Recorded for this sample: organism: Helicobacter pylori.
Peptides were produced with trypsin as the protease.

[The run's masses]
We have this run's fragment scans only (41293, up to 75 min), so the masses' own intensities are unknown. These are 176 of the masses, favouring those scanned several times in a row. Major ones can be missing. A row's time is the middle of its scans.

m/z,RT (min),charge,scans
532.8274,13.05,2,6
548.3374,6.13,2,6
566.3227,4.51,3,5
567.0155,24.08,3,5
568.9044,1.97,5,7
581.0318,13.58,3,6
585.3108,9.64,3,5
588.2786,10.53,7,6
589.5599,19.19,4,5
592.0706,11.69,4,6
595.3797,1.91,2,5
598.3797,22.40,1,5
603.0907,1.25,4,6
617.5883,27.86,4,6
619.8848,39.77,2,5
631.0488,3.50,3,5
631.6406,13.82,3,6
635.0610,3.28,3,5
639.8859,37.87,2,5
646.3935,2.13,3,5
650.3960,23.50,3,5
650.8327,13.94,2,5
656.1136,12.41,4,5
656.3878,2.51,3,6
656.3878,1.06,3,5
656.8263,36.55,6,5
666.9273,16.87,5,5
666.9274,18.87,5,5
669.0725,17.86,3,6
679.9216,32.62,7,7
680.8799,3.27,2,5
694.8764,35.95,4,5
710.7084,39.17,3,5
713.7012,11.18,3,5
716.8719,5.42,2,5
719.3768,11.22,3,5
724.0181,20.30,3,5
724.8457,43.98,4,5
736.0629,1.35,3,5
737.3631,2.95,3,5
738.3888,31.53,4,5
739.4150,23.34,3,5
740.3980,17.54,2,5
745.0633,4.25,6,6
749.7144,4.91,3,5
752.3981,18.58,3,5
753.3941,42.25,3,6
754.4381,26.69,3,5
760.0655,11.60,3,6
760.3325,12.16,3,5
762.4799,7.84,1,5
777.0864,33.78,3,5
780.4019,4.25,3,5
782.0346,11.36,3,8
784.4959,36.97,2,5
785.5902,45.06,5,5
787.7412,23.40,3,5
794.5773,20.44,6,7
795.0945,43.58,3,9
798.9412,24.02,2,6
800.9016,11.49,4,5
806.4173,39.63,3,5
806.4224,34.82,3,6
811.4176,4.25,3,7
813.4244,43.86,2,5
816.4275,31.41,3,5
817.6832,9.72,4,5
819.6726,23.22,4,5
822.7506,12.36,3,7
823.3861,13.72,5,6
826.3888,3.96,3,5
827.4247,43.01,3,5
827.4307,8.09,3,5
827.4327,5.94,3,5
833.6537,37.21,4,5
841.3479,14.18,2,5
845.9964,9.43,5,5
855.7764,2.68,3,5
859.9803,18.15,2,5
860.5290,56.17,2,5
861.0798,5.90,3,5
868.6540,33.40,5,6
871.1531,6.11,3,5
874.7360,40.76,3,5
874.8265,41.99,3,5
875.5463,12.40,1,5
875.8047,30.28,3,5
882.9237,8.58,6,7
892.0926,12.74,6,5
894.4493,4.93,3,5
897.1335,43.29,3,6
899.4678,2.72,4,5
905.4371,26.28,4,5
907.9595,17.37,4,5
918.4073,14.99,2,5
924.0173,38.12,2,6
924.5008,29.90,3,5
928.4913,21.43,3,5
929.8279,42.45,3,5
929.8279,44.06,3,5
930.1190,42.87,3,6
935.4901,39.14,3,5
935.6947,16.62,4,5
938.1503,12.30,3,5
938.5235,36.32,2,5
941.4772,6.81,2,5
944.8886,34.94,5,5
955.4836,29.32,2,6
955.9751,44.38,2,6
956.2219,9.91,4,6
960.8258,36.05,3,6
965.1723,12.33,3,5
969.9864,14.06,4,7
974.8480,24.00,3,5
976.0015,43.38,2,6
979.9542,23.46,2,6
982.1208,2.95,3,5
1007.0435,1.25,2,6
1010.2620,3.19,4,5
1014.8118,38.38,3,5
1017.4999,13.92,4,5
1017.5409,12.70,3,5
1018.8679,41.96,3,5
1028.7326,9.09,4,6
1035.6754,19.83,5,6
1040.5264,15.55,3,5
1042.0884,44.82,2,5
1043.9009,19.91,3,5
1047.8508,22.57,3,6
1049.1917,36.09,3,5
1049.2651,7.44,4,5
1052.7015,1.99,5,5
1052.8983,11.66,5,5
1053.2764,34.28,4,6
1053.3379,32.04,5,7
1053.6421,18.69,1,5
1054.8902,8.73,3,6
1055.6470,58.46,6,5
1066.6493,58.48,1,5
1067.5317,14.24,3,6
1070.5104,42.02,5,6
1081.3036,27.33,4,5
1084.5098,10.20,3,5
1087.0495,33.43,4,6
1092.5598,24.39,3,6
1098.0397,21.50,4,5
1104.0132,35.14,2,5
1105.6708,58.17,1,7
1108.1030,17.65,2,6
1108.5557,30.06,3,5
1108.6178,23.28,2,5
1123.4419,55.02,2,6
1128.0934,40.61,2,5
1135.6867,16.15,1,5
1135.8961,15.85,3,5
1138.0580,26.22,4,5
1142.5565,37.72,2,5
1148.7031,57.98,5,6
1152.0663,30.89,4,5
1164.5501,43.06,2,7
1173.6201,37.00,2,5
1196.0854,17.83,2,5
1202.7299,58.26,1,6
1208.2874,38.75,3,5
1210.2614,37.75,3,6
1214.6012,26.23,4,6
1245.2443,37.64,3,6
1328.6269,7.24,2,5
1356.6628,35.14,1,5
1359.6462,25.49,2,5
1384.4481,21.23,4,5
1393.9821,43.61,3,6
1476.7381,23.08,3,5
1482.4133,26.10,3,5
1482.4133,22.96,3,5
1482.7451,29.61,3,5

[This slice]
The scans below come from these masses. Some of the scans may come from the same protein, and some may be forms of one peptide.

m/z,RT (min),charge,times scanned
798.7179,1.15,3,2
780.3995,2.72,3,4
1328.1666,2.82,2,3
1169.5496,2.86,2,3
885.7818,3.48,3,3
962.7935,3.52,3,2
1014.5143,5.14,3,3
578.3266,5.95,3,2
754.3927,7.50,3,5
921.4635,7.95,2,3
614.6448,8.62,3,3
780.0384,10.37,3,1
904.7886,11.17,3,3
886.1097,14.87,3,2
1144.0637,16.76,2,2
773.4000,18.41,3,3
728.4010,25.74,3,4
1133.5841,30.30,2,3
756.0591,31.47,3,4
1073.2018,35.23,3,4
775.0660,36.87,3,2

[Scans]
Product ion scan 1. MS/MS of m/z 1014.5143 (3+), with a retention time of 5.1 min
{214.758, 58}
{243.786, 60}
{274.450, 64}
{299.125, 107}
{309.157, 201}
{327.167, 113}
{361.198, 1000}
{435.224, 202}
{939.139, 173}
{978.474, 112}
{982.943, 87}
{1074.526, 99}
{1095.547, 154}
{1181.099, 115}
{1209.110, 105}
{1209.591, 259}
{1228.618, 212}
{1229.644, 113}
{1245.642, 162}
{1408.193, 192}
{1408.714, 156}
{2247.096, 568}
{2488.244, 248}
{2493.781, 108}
Rank 1: NIPTQAGLGGGSADAGGLLYHLNQIFDWR, 90%
Peak annotations: 361.198: y2+, 978.474: y7+, 1228.618: y9+, 1095.547: y20++, 2247.096: y21+, 1209.110: y23++, 2488.244: y24+, 1074.526: y8-NH3+, 309.157: internal PTQ-H2O, 327.167: internal PTQ

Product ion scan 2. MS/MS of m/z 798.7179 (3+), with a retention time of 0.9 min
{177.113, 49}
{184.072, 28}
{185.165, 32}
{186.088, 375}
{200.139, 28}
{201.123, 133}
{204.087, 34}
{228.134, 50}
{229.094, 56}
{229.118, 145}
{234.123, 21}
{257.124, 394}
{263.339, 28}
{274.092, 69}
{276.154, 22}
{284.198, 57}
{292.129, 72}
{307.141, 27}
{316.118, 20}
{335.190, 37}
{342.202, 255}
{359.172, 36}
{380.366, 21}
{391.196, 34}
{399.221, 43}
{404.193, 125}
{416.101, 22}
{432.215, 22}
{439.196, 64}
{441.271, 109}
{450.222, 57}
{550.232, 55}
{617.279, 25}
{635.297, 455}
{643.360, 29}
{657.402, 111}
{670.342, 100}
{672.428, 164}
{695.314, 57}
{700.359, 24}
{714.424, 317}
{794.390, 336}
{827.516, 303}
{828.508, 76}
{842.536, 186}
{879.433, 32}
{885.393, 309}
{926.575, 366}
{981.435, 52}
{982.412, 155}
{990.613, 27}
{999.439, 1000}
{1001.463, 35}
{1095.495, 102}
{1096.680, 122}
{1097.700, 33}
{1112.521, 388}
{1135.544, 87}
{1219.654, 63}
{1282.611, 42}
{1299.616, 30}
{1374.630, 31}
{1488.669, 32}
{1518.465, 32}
Rank 1: [+57.0215]-GAAFYQVINNFINSYGQDTSK, 75%
Peak annotations: 335.190: y3+, 450.222: y4+, 635.297: y6+, 885.393: y8+, 999.439: y9+, 1112.521: y10+, 186.088: b2+, 257.124: b3+, 404.193: b4+, 695.314: b6+, 794.390: b7+, 1135.544: b10+, 1282.611: b11+, 432.215: y4-H2O+, 617.279: y6-H2O+, 981.435: y9-H2O+, 982.412: y9-NH3+, 1095.495: y10-NH3+, 200.139: internal QV-CO, 228.134: internal QV, 229.094: internal NN, 292.129: internal YQ, 391.196: internal YQV, 439.196: internal FYQ

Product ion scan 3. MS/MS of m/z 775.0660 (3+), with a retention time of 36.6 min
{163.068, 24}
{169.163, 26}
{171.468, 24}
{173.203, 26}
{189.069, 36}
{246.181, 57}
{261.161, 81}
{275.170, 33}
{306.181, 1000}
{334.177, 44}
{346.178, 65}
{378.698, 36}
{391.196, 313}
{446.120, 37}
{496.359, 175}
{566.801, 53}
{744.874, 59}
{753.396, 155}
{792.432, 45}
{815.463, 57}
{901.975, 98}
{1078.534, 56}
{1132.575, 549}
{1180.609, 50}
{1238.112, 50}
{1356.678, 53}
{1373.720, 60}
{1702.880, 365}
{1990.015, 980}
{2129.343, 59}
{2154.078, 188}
Rank 1: [+57.0215]-LYGMVTLDQIHEIMQTFVK, 70%
Peak annotations: 246.181: y2+, 753.396: y6+, 1132.575: y9+, 566.801: y9++, 1373.720: y11+, 744.874: y12++, 1702.880: y14+, 1990.015: y17+, 334.177: b2+, 391.196: b3+, 1078.534: b9+, 1356.678: y11-NH3+, 306.181: a2+, 189.069: internal GM

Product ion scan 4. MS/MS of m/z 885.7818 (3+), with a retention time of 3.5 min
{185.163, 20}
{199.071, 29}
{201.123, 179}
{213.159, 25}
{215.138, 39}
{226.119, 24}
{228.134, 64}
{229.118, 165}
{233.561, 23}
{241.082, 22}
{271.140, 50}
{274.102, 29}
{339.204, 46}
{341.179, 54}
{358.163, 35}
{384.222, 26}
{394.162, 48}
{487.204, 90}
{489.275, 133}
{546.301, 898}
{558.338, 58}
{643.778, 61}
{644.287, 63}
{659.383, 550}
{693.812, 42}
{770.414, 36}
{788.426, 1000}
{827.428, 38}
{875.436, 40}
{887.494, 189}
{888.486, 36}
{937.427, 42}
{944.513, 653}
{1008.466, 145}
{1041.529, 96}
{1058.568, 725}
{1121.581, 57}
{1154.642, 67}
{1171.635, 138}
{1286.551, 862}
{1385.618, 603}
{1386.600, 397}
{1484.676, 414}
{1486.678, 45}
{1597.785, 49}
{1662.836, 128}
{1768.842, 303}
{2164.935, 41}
Rank 1: DLEEIEAHAYDVVLNGVELGGGSIR, 50% or DIEEIEAHAYDVVLNGVELGGGSIR, 50%
Mass alone cannot separate the I and L versions.
Peak annotations (top candidate): 489.275: y5+, 546.301: y6+, 659.383: y7+, 788.426: y8+, 887.494: y9+, 944.513: y10+, 1058.568: y11+, 1171.635: y12+, 229.118: b2+, 358.163: b3+, 487.204: b4+, 937.427: b8+, 1008.466: b9+, 1286.551: b11+, 643.778: b11++, 1385.618: b12+, 1484.676: b13+, 1597.785: b14+, 1768.842: b16+, 770.414: y8-H2O+, 1041.529: y11-NH3+, 201.123: a2+, 213.159: internal VL, 228.134: internal LN, 271.140: internal NGV, 384.222: internal VLNG

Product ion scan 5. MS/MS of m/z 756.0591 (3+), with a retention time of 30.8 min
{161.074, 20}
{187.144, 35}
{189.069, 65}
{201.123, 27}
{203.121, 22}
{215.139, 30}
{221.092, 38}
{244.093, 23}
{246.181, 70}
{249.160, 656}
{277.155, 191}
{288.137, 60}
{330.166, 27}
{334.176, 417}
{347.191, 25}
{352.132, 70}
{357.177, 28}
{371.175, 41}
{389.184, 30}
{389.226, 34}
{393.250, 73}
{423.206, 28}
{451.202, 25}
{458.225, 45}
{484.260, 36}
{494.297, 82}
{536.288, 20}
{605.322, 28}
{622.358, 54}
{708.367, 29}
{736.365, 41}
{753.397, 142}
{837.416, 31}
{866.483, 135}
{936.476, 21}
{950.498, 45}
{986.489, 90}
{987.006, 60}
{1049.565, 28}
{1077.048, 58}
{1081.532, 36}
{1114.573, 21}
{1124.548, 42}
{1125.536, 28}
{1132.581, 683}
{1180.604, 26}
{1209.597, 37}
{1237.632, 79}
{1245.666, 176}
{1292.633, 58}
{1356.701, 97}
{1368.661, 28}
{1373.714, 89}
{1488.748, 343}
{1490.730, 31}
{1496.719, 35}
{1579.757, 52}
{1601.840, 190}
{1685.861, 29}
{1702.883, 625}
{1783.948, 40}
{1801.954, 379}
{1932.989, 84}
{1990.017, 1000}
Rank 1: LYGMVTLDQIHEIMQTFVK, 99%
Peak annotations: 246.181: y2+, 393.250: y3+, 494.297: y4+, 622.358: y5+, 753.397: y6+, 866.483: y7+, 1132.581: y9+, 1245.666: y10+, 1373.714: y11+, 1488.748: y12+, 1601.840: y13+, 1702.883: y14+, 1801.954: y15+, 1932.989: y16+, 1990.017: y17+, 1077.048: y18++, 277.155: b2+, 334.176: b3+, 736.365: y6-NH3+, 1114.573: y9-H2O+, 1356.701: y11-NH3+, 1685.861: y14-NH3+, 1783.948: y15-H2O+, 987.006: y17-NH3++, 249.160: a2+, 161.074: internal GM-CO, 187.144: internal TL-CO, 189.069: internal GM, 201.123: internal VT, 215.139: internal TL, 221.092: internal YG, 244.093: internal DQ, 288.137: internal GMV, 330.166: internal TLD, 352.132: internal YGM, 357.177: internal LDQ, 389.184: internal GMVT, 451.202: internal YGMV, 458.225: internal TLDQ

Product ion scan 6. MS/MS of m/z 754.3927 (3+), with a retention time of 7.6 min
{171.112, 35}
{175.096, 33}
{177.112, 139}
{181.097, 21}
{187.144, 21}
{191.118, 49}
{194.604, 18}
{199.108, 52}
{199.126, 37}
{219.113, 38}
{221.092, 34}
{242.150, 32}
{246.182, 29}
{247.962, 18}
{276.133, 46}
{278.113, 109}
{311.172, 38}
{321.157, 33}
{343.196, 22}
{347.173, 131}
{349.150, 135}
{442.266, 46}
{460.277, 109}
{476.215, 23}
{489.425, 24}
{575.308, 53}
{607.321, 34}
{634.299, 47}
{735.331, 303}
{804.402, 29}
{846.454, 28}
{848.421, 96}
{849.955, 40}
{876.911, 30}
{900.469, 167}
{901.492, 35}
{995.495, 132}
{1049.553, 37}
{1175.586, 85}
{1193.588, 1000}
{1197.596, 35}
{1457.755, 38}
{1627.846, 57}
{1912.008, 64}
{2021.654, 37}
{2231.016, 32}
Rank 1: YGGAITAGLFLNEFIRDEFK, 90%
Peak annotations: 1197.596: y9+, 1627.846: y13+, 900.469: y15++, 1049.553: y19++, 221.092: b2+, 278.113: b3+, 349.150: b4+, 321.157: a4+

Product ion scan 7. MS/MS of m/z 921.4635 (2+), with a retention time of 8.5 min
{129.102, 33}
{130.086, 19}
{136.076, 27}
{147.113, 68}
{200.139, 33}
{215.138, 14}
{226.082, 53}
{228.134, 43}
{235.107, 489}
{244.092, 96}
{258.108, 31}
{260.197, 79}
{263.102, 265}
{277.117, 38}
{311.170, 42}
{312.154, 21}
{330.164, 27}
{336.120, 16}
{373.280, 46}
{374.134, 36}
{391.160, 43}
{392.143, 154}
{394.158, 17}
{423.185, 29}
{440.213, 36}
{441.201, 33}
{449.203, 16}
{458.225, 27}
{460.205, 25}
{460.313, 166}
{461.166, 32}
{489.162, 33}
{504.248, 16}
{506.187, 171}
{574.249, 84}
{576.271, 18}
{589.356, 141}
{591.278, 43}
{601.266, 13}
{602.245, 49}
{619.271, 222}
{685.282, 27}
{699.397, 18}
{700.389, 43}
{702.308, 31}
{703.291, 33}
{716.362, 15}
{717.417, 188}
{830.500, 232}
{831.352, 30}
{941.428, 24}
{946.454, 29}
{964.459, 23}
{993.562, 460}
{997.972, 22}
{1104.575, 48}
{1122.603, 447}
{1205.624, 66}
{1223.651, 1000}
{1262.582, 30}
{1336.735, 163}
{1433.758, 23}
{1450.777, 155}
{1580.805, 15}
Rank 1: DFENLTEYLQESLLK, 99%
Peak annotations: 147.113: y1+, 260.197: y2+, 373.280: y3+, 460.313: y4+, 589.356: y5+, 717.417: y6+, 830.500: y7+, 993.562: y8+, 1122.603: y9+, 1223.651: y10+, 1336.735: y11+, 1450.777: y12+, 263.102: b2+, 392.143: b3+, 506.187: b4+, 619.271: b5+, 129.102: y1-H2O+, 130.086: y1-NH3+, 699.397: y6-H2O+, 700.389: y6-NH3+, 1433.758: y12-NH3+, 374.134: b3-H2O+, 489.162: b4-NH3+, 601.266: b5-H2O+, 602.245: b5-NH3+, 702.308: b6-H2O+, 703.291: b6-NH3+, 831.352: b7-H2O+, 235.107: a2+, 591.278: a5+, 200.139: internal NL-CO, 215.138: internal LT, 226.082: internal EN-H2O, 228.134: internal NL, 244.092: internal EN, 258.108: internal QE, 277.117: internal FE, 312.154: internal ESL-H2O, 330.164: internal ESL, 391.160: internal FEN, 394.158: internal TEY, 458.225: internal ENLT, 504.248: internal FENL, 136.076: imm. Y

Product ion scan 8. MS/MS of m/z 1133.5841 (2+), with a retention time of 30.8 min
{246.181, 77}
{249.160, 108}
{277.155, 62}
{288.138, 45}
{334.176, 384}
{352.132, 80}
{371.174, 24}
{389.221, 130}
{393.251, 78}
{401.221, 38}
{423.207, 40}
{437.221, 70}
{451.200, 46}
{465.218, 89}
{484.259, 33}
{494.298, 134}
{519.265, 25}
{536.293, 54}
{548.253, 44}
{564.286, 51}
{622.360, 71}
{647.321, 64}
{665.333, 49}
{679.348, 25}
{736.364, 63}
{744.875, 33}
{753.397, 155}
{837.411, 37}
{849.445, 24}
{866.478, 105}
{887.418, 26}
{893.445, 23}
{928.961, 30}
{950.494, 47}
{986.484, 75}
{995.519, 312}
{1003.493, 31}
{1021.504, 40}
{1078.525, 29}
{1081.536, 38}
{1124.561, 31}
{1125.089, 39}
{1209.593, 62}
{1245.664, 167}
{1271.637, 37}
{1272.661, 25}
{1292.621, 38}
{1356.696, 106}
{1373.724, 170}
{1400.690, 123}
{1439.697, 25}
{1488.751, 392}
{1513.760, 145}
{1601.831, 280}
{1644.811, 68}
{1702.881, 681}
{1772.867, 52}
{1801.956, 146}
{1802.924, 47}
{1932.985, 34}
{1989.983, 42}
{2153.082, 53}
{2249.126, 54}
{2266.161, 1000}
Same neutral mass as scan 5, at another charge and at about the same time. The peaks in common include scan 5's y7+, y10+, y11+, y12+, y13+, y14+, y15+ and y16+.
Rank 1: LYGMVTLDQIHEIMQTFVK, 99%
Peak annotations: 246.181: y2+, 393.251: y3+, 494.298: y4+, 622.360: y5+, 753.397: y6+, 866.478: y7+, 995.519: y8+, 1245.664: y10+, 1373.724: y11+, 1488.751: y12+, 744.875: y12++, 1601.831: y13+, 1702.881: y14+, 1801.956: y15+, 1932.985: y16+, 2153.082: y18+, 277.155: b2+, 334.176: b3+, 465.218: b4+, 564.286: b5+, 665.333: b6+, 893.445: b8+, 1021.504: b9+, 1271.637: b11+, 1400.690: b12+, 1513.760: b13+, 1644.811: b14+, 1772.867: b15+, 736.364: y6-NH3+, 849.445: y7-NH3+, 1356.696: y11-NH3+, 647.321: b6-H2O+, 1003.493: b9-H2O+, 928.961: b16-NH3++, 249.160: a2+, 437.221: a4+, 536.293: a5+, 2266.161: precursor+, 288.138: internal GMV, 352.132: internal YGM, 451.200: internal YGMV

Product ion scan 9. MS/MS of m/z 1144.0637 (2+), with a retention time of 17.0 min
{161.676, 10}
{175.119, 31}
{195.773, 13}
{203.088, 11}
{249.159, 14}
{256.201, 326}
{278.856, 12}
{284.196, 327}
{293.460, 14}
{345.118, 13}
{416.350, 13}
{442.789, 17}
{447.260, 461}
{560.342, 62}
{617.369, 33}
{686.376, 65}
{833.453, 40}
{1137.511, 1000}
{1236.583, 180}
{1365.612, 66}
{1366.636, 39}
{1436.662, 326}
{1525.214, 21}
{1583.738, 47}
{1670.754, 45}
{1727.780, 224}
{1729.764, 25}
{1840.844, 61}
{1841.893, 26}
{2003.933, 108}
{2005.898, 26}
Rank 1: [+57.0215]-IIYLGSFAEVPAMFNTWDR, 70%
Peak annotations: 175.119: y1+, 1137.511: y9+, 1236.583: y10+, 1365.612: y11+, 1436.662: y12+, 1583.738: y13+, 1670.754: y14+, 1727.780: y15+, 2003.933: y17+, 284.196: b2+, 447.260: b3+, 560.342: b4+, 617.369: b5+, 833.453: b7-H2O+, 256.201: a2+

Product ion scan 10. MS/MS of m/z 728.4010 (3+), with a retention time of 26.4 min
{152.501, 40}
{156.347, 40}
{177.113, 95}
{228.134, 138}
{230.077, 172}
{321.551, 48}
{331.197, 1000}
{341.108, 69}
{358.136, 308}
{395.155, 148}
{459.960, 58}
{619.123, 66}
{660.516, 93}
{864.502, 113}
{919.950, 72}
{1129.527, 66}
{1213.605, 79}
Rank 1: DNQVLFQFLHLGVDLIPSK, 60%
Peak annotations: 331.197: y3+, 230.077: b2+, 358.136: b3+, 341.108: b3-NH3+, 228.134: internal QV

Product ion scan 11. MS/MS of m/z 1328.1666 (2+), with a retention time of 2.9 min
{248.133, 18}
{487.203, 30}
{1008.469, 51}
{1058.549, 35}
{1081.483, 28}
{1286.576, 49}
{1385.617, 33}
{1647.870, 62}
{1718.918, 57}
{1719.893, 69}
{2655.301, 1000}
Rank 1: DLEEIEAHAYDVVLNGVELGGGSIR, 45% or DIEEIEAHAYDVVLNGVELGGGSIR, 45%
Mass alone cannot separate the I and L versions.
Peak annotations (top candidate): 1058.549: y11+, 1647.870: y16+, 1718.918: y17+, 487.203: b4+, 1008.469: b9+, 1286.576: b11+, 1385.617: b12+

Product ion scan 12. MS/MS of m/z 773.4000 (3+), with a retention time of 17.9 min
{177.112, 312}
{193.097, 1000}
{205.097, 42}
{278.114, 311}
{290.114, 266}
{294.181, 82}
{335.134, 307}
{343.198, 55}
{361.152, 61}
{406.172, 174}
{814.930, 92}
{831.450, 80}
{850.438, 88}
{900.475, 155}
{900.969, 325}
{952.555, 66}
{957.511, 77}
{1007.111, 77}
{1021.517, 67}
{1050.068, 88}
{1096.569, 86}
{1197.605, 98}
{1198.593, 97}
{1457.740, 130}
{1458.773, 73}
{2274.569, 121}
Rank 1: [+57.0215]-YGGAITAGLFLNEFIRDEFK, 40%
Peak annotations: 294.181: y2+, 1197.605: y9+, 1457.740: y11+, 900.475: y15++, 278.114: b2+, 335.134: b3+, 406.172: b4+, 193.097: a1+, 343.198: internal GAIT, 900.969: y15++ isotope

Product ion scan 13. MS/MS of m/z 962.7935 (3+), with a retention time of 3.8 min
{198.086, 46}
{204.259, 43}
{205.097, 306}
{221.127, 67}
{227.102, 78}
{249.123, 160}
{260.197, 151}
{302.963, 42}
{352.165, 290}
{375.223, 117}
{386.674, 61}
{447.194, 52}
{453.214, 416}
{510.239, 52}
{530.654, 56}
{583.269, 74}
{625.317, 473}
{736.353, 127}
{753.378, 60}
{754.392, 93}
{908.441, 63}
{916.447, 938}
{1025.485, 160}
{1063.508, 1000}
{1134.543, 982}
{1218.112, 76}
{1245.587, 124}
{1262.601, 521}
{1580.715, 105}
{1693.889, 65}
Rank 1: GFFTPELNESALNGFQAFYQSYDLK, 99%
Peak annotations: 260.197: y2+, 375.223: y3+, 625.317: y5+, 753.378: y6+, 916.447: y7+, 1063.508: y8+, 1134.543: y9+, 1262.601: y10+, 205.097: b2+, 352.165: b3+, 453.214: b4+, 736.353: y6-NH3+, 1245.587: y10-NH3+, 221.127: internal FT-CO, 227.102: internal PE, 249.123: internal FT, 583.269: internal PELNE

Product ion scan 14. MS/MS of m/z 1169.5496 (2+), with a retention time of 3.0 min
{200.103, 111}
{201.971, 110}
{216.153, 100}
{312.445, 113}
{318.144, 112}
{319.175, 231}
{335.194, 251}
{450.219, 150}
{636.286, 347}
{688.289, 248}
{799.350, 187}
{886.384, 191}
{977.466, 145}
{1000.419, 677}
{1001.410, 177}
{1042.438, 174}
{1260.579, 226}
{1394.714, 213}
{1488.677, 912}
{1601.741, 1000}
Rank 1: GAAFYQVINNFINSYGQ[+0.9840]DTSK, 95%
Peak annotations: 335.194: y3+, 450.219: y4+, 636.286: y6+, 799.350: y7+, 886.384: y8+, 1000.419: y9+, 1260.579: y11+, 1488.677: y13+, 1601.741: y14+, 200.103: b3+

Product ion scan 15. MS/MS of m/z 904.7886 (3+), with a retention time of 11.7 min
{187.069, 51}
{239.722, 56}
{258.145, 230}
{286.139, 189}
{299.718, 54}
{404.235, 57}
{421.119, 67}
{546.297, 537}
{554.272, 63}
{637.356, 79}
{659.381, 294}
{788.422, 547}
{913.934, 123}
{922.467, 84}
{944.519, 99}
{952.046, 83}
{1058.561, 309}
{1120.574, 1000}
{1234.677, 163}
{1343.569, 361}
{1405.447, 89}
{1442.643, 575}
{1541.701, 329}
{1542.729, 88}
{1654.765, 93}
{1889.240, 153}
Rank 1: D[+57.0215]LEEIEAHAYDVVLNGVELGGGSIR, 15% or [+57.0215]-DLEEIEAHAYDVVLNGVELGGGSIR, 10% or [+57.0215]-DIEEIEAHAYDVVLNGVELGGGSIR, 10%
Peak annotations (top candidate): 546.297: y6+, 659.381: y7+, 788.422: y8+, 944.519: y10+, 1058.561: y11+, 286.139: b2+, 1343.569: b11+, 1442.643: b12+, 1541.701: b13+, 258.145: a2+

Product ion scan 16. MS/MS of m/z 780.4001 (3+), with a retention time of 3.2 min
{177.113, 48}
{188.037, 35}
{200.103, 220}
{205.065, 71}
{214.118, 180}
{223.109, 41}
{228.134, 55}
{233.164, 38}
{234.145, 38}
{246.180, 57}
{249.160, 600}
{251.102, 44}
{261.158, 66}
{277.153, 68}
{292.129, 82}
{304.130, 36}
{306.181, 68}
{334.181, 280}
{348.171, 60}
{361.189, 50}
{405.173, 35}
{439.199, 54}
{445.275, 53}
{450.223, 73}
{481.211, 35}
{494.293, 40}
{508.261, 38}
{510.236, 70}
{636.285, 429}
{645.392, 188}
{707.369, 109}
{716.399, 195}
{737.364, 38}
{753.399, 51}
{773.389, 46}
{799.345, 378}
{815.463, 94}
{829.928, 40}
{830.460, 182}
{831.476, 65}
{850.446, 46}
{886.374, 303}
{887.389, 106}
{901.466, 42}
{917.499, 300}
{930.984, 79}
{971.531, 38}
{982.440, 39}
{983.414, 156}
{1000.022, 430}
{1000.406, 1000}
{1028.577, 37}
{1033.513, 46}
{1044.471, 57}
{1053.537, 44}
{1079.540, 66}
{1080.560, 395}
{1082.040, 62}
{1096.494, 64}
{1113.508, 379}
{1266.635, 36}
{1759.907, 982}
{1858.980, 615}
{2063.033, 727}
Rank 1: LYGM[+15.9949]VTLDQIH[+57.0215]EIMQTFVK, 30% or LYGM[+15.9949]VTLDQIHE[+57.0215]IMQTFVK, 5% or LYGM[+15.9949]VTLD[+57.0215]QIHEIMQTFVK, 5%
The site of the modification is ambiguous.
Peak annotations (top candidate): 246.180: y2+, 494.293: y4+, 753.399: y6+, 773.389: y12++, 829.928: y13++, 1759.907: y14+, 1858.980: y15+, 2063.033: y17+, 277.153: b2+, 334.181: b3+, 481.211: b4+, 737.364: b12++, 707.369: y11-NH3++, 249.160: a2+, 306.181: a3+, 304.130: internal GM[+15.9949]V

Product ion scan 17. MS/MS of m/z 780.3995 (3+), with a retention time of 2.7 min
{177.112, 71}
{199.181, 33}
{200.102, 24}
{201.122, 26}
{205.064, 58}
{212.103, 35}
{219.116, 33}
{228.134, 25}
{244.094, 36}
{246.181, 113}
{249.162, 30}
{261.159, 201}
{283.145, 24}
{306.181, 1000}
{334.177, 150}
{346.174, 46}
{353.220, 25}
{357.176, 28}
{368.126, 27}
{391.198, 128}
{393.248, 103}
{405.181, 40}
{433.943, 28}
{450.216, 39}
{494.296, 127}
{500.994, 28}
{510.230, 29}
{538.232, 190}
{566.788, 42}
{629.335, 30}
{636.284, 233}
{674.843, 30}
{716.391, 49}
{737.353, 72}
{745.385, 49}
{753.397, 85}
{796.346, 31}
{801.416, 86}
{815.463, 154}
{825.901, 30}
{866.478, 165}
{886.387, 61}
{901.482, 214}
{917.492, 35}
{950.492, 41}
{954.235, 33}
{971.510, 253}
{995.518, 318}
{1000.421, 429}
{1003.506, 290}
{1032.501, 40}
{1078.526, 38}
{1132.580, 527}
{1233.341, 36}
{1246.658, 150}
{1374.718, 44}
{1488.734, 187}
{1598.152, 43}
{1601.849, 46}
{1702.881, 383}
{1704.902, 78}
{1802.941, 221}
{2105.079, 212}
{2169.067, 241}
Compared with scan 5, the neutral mass is about 73.02 Da heavier. Shared peaks include scan 5's y3+, y4+, y6+, y7+, y9+, y12+, y13+ and y14+.
Rank 1: [+57.0215]-LYGM[+15.9949]VTLDQIHEIMQTFVK, 80%
Peak annotations: 246.181: y2+, 393.248: y3+, 494.296: y4+, 753.397: y6+, 866.478: y7+, 995.518: y8+, 1132.580: y9+, 566.788: y9++, 1488.734: y12+, 1601.849: y13+, 801.416: y13++, 1702.881: y14+, 901.482: y15++, 1003.506: y17++, 2169.067: y18+, 334.177: b2+, 391.198: b3+, 538.232: b4+, 737.353: b12++, 971.510: y17-CH4SO++, 2105.079: y18-CH4SO+, 306.181: a2+, 201.122: internal VT, 205.064: internal GM[+15.9949], 244.094: internal DQ, 357.176: internal LDQ, 368.126: internal YGM[+15.9949], 405.181: internal GM[+15.9949]VT

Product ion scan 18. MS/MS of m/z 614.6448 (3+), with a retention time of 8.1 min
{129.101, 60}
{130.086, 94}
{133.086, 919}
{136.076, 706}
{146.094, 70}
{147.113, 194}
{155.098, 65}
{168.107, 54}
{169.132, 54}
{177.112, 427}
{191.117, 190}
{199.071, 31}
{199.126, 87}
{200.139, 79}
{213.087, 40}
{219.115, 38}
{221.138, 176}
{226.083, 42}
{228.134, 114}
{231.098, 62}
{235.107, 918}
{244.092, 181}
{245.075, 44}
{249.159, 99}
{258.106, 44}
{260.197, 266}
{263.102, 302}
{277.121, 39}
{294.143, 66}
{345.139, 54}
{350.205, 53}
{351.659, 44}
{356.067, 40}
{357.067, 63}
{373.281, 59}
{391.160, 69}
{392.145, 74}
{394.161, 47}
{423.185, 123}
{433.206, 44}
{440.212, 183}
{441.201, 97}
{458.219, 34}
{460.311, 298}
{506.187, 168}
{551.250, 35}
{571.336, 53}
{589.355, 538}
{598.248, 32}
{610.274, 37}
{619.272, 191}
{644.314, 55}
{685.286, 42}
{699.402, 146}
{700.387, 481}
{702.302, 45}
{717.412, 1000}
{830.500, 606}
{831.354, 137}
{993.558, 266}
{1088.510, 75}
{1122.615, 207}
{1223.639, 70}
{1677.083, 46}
Same neutral mass as scan 7, in a different charge state and at about the same time. Shared peaks include that scan's y3+, y4+, y5+, y6+, y7+, y8+, y9+ and y10+.
Rank 1: DFENLTEYLQESLLK, 99%
Peak annotations: 147.113: y1+, 260.197: y2+, 373.281: y3+, 460.311: y4+, 589.355: y5+, 717.412: y6+, 830.500: y7+, 993.558: y8+, 1122.615: y9+, 1223.639: y10+, 263.102: b2+, 392.145: b3+, 506.187: b4+, 619.272: b5+, 129.101: y1-H2O+, 130.086: y1-NH3+, 699.402: y6-H2O+, 700.387: y6-NH3+, 350.205: y6-H2O++, 702.302: b6-H2O+, 831.354: b7-H2O+, 235.107: a2+, 200.139: internal NL-CO, 213.087: internal TE-H2O, 226.083: internal EN-H2O, 228.134: internal NL, 231.098: internal TE, 244.092: internal EN, 258.106: internal QE, 345.139: internal QES, 391.160: internal FEN, 394.161: internal TEY, 136.076: imm. Y

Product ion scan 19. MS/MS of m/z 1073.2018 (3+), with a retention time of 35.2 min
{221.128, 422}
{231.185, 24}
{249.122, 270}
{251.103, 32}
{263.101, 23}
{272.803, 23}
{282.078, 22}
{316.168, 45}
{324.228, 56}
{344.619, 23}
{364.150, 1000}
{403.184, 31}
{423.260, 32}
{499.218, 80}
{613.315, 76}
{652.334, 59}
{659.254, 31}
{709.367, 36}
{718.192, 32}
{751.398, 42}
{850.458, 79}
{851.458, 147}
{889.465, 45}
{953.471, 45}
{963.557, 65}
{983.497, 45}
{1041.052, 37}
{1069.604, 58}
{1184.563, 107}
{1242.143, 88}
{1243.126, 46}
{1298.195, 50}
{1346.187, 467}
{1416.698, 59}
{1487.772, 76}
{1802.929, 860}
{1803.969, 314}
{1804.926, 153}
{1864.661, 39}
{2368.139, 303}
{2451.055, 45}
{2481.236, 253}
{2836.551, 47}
Rank 1: TFDYPILSSDLYPFAAHNMAIVVNDYLK, 90%
Peak annotations: 423.260: y3+, 652.334: y5+, 751.398: y6+, 850.458: y7+, 963.557: y8+, 1487.772: y13+, 1802.929: y16+, 983.497: y17++, 2481.236: y22+, 1346.187: y24++, 249.122: b2+, 364.150: b3+, 2368.139: b21+, 1184.563: b21++, 221.128: a2+, 263.101: internal FD, 316.168: internal PFA, 324.228: internal PIL, 403.184: internal LSSD, 613.315: internal PILSSD

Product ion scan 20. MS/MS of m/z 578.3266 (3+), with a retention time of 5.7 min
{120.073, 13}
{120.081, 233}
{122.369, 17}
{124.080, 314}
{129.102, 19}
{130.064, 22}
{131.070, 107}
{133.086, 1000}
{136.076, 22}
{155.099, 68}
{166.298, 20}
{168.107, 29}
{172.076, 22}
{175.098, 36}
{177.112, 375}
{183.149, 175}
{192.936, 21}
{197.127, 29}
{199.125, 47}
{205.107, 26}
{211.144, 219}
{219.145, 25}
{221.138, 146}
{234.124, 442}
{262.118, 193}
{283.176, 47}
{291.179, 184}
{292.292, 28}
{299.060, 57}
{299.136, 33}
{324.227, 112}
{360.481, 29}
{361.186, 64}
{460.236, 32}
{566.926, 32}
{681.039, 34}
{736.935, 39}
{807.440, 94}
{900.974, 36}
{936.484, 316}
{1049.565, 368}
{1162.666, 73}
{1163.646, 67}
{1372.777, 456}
Rank 1: NFVPLILEFLERDK, 90%
Peak annotations: 807.440: y6+, 936.484: y7+, 1049.565: y8+, 1162.666: y9+, 1372.777: y11+, 262.118: b2+, 361.186: b3+, 129.102: y1-H2O+, 460.236: y7-NH3++, 234.124: a2+, 324.227: internal PLI, 120.081: imm. F

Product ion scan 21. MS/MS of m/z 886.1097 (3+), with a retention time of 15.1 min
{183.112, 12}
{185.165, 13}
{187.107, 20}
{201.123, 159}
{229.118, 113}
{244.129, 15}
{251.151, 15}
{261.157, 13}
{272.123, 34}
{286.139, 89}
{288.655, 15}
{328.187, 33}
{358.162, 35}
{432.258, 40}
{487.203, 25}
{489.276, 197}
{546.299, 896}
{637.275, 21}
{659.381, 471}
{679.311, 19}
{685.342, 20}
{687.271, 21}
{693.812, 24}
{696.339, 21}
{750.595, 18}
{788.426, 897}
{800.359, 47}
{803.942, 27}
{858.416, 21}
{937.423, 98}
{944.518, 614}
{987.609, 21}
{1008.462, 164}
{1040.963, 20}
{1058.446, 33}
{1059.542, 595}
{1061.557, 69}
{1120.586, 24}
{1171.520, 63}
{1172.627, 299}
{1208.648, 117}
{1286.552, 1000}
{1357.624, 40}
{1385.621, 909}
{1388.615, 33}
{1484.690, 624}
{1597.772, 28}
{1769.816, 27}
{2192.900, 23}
Rank 1: DLEEIEAHAYDVVLN[+0.9840]GVELGGGSIR, 50% or DIEEIEAHAYDVVLN[+0.9840]GVELGGGSIR, 50%
Mass alone cannot separate the I and L versions.
Peak annotations (top candidate): 432.258: y4+, 489.276: y5+, 546.299: y6+, 659.381: y7+, 788.426: y8+, 944.518: y10+, 1059.542: y11+, 1172.627: y12+, 229.118: b2+, 358.162: b3+, 487.203: b4+, 937.423: b8+, 1008.462: b9+, 1171.520: b10+, 1286.552: b11+, 1385.621: b12+, 1484.690: b13+, 1597.772: b14+, 1769.816: b16+, 201.123: a2+, 1357.624: a12+, 272.123: internal N[+0.9840]GV, 286.139: internal LN[+0.9840]G, 328.187: internal VLN[+0.9840]

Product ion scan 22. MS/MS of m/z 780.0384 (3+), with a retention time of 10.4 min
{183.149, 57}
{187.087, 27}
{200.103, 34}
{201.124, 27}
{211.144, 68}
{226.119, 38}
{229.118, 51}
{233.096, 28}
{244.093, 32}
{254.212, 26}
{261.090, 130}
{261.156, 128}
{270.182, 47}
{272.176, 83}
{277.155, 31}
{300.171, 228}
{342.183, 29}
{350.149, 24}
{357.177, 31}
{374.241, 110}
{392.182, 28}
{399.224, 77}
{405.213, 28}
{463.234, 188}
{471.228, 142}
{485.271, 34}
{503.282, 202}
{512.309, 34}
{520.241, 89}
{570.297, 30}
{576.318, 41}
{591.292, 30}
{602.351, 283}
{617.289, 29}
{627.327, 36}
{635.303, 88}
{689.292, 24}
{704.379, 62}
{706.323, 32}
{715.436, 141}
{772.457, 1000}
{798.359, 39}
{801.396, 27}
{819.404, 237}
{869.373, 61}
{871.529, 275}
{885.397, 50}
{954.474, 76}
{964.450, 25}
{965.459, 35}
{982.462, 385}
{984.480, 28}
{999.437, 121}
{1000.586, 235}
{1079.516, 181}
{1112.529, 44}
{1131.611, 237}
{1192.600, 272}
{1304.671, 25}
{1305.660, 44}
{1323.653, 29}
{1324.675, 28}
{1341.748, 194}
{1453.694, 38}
Rank 1: GAAFYQVIN[+0.9840]NFINSYGQDTSK, 40% or GAAFYQVINN[+0.9840]FINSYGQDTSK, 25% or GAAFYQ[+0.9840]VINNFINSYGQDTSK, 20%
The site of the modification is ambiguous.
Peak annotations (top candidate): 635.303: y6+, 798.359: y7+, 885.397: y8+, 999.437: y9+, 1112.529: y10+, 200.103: b3+, 965.459: b9+, 1079.516: b10+, 1453.694: b13+, 617.289: y6-H2O+

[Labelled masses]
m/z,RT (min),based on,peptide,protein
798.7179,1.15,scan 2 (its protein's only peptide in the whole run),[+57.0215]-GAAFYQVINNFINSYGQDTSK (uncertain),"TonB-dependent receptor (A0A7K1P045), if the peptide is right (rests on one peptide)"
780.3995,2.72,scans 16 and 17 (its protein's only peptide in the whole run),[+57.0215]-LYGM[+15.9949]VTLDQIHEIMQTFVK (uncertain),"aroQ, if the peptide is right (rests on one peptide)"
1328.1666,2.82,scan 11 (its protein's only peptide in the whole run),DLEEIEAHAYDVVLNGVELGGGSIR (I or L uncertain),aspS (rests on one peptide)
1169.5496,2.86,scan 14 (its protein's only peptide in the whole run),GAAFYQVINNFINSYGQ[+0.9840]DTSK,TonB-dependent receptor (A0A7K1P045) (rests on one peptide)
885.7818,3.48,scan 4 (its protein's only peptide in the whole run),DLEEIEAHAYDVVLNGVELGGGSIR (I or L uncertain),aspS (rests on one peptide)
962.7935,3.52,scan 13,GFFTPELNESALNGFQAFYQSYDLK,D-lactate dehydrogenase (cytochrome) (A0A4Y4XJH9)
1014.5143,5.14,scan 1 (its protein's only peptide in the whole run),NIPTQAGLGGGSADAGGLLYHLNQIFDWR,4-(cytidine 5'-diphospho)-2-C-methyl-D-erythritol kinase (A0A7K1NZP8) (rests on one peptide)
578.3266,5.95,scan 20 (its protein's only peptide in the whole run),NFVPLILEFLERDK,ORF6 (Q6PRF1) (rests on one peptide)
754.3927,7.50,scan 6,YGGAITAGLFLNEFIRDEFK,pepA
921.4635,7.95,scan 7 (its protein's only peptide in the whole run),DFENLTEYLQESLLK,"D,D-heptose 1,7-bisphosphate phosphatase (A0AB36S0G6) (rests on one peptide)"
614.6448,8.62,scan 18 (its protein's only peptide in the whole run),DFENLTEYLQESLLK,"D,D-heptose 1,7-bisphosphate phosphatase (A0AB36S0G6) (rests on one peptide)"
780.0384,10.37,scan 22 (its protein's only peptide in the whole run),GAAFYQVIN[+0.9840]NFINSYGQDTSK (site uncertain),TonB-dependent receptor (A0A7K1P045) (rests on one peptide)
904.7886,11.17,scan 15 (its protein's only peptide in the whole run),D[+57.0215]LEEIEAHAYDVVLNGVELGGGSIR (only a guess),"aspS, if the peptide is right (rests on one peptide)"
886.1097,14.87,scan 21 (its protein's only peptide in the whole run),DLEEIEAHAYDVVLN[+0.9840]GVELGGGSIR (I or L uncertain),aspS (rests on one peptide)
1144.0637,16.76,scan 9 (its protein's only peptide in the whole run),[+57.0215]-IIYLGSFAEVPAMFNTWDR (uncertain),"ABC transporter substrate-binding protein (A0AAE7TS00), if the peptide is right (rests on one peptide)"
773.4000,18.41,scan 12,[+57.0215]-YGGAITAGLFLNEFIRDEFK (only a guess),"pepA, if the peptide is right"
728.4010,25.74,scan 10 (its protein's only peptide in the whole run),DNQVLFQFLHLGVDLIPSK (uncertain),"Metalloendopeptidase related membrane protein (A0AAD1DCM7), if the peptide is right (rests on one peptide)"
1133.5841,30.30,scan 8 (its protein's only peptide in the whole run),LYGMVTLDQIHEIMQTFVK,aroQ (rests on one peptide)
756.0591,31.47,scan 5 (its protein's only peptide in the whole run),LYGMVTLDQIHEIMQTFVK,aroQ (rests on one peptide)
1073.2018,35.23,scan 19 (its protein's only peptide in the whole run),TFDYPILSSDLYPFAAHNMAIVVNDYLK,Translocation protein TolB (A0A1Q9JBX9) (rests on one peptide)
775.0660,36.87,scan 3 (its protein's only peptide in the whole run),[+57.0215]-LYGMVTLDQIHEIMQTFVK (uncertain),"aroQ, if the peptide is right (rests on one peptide)"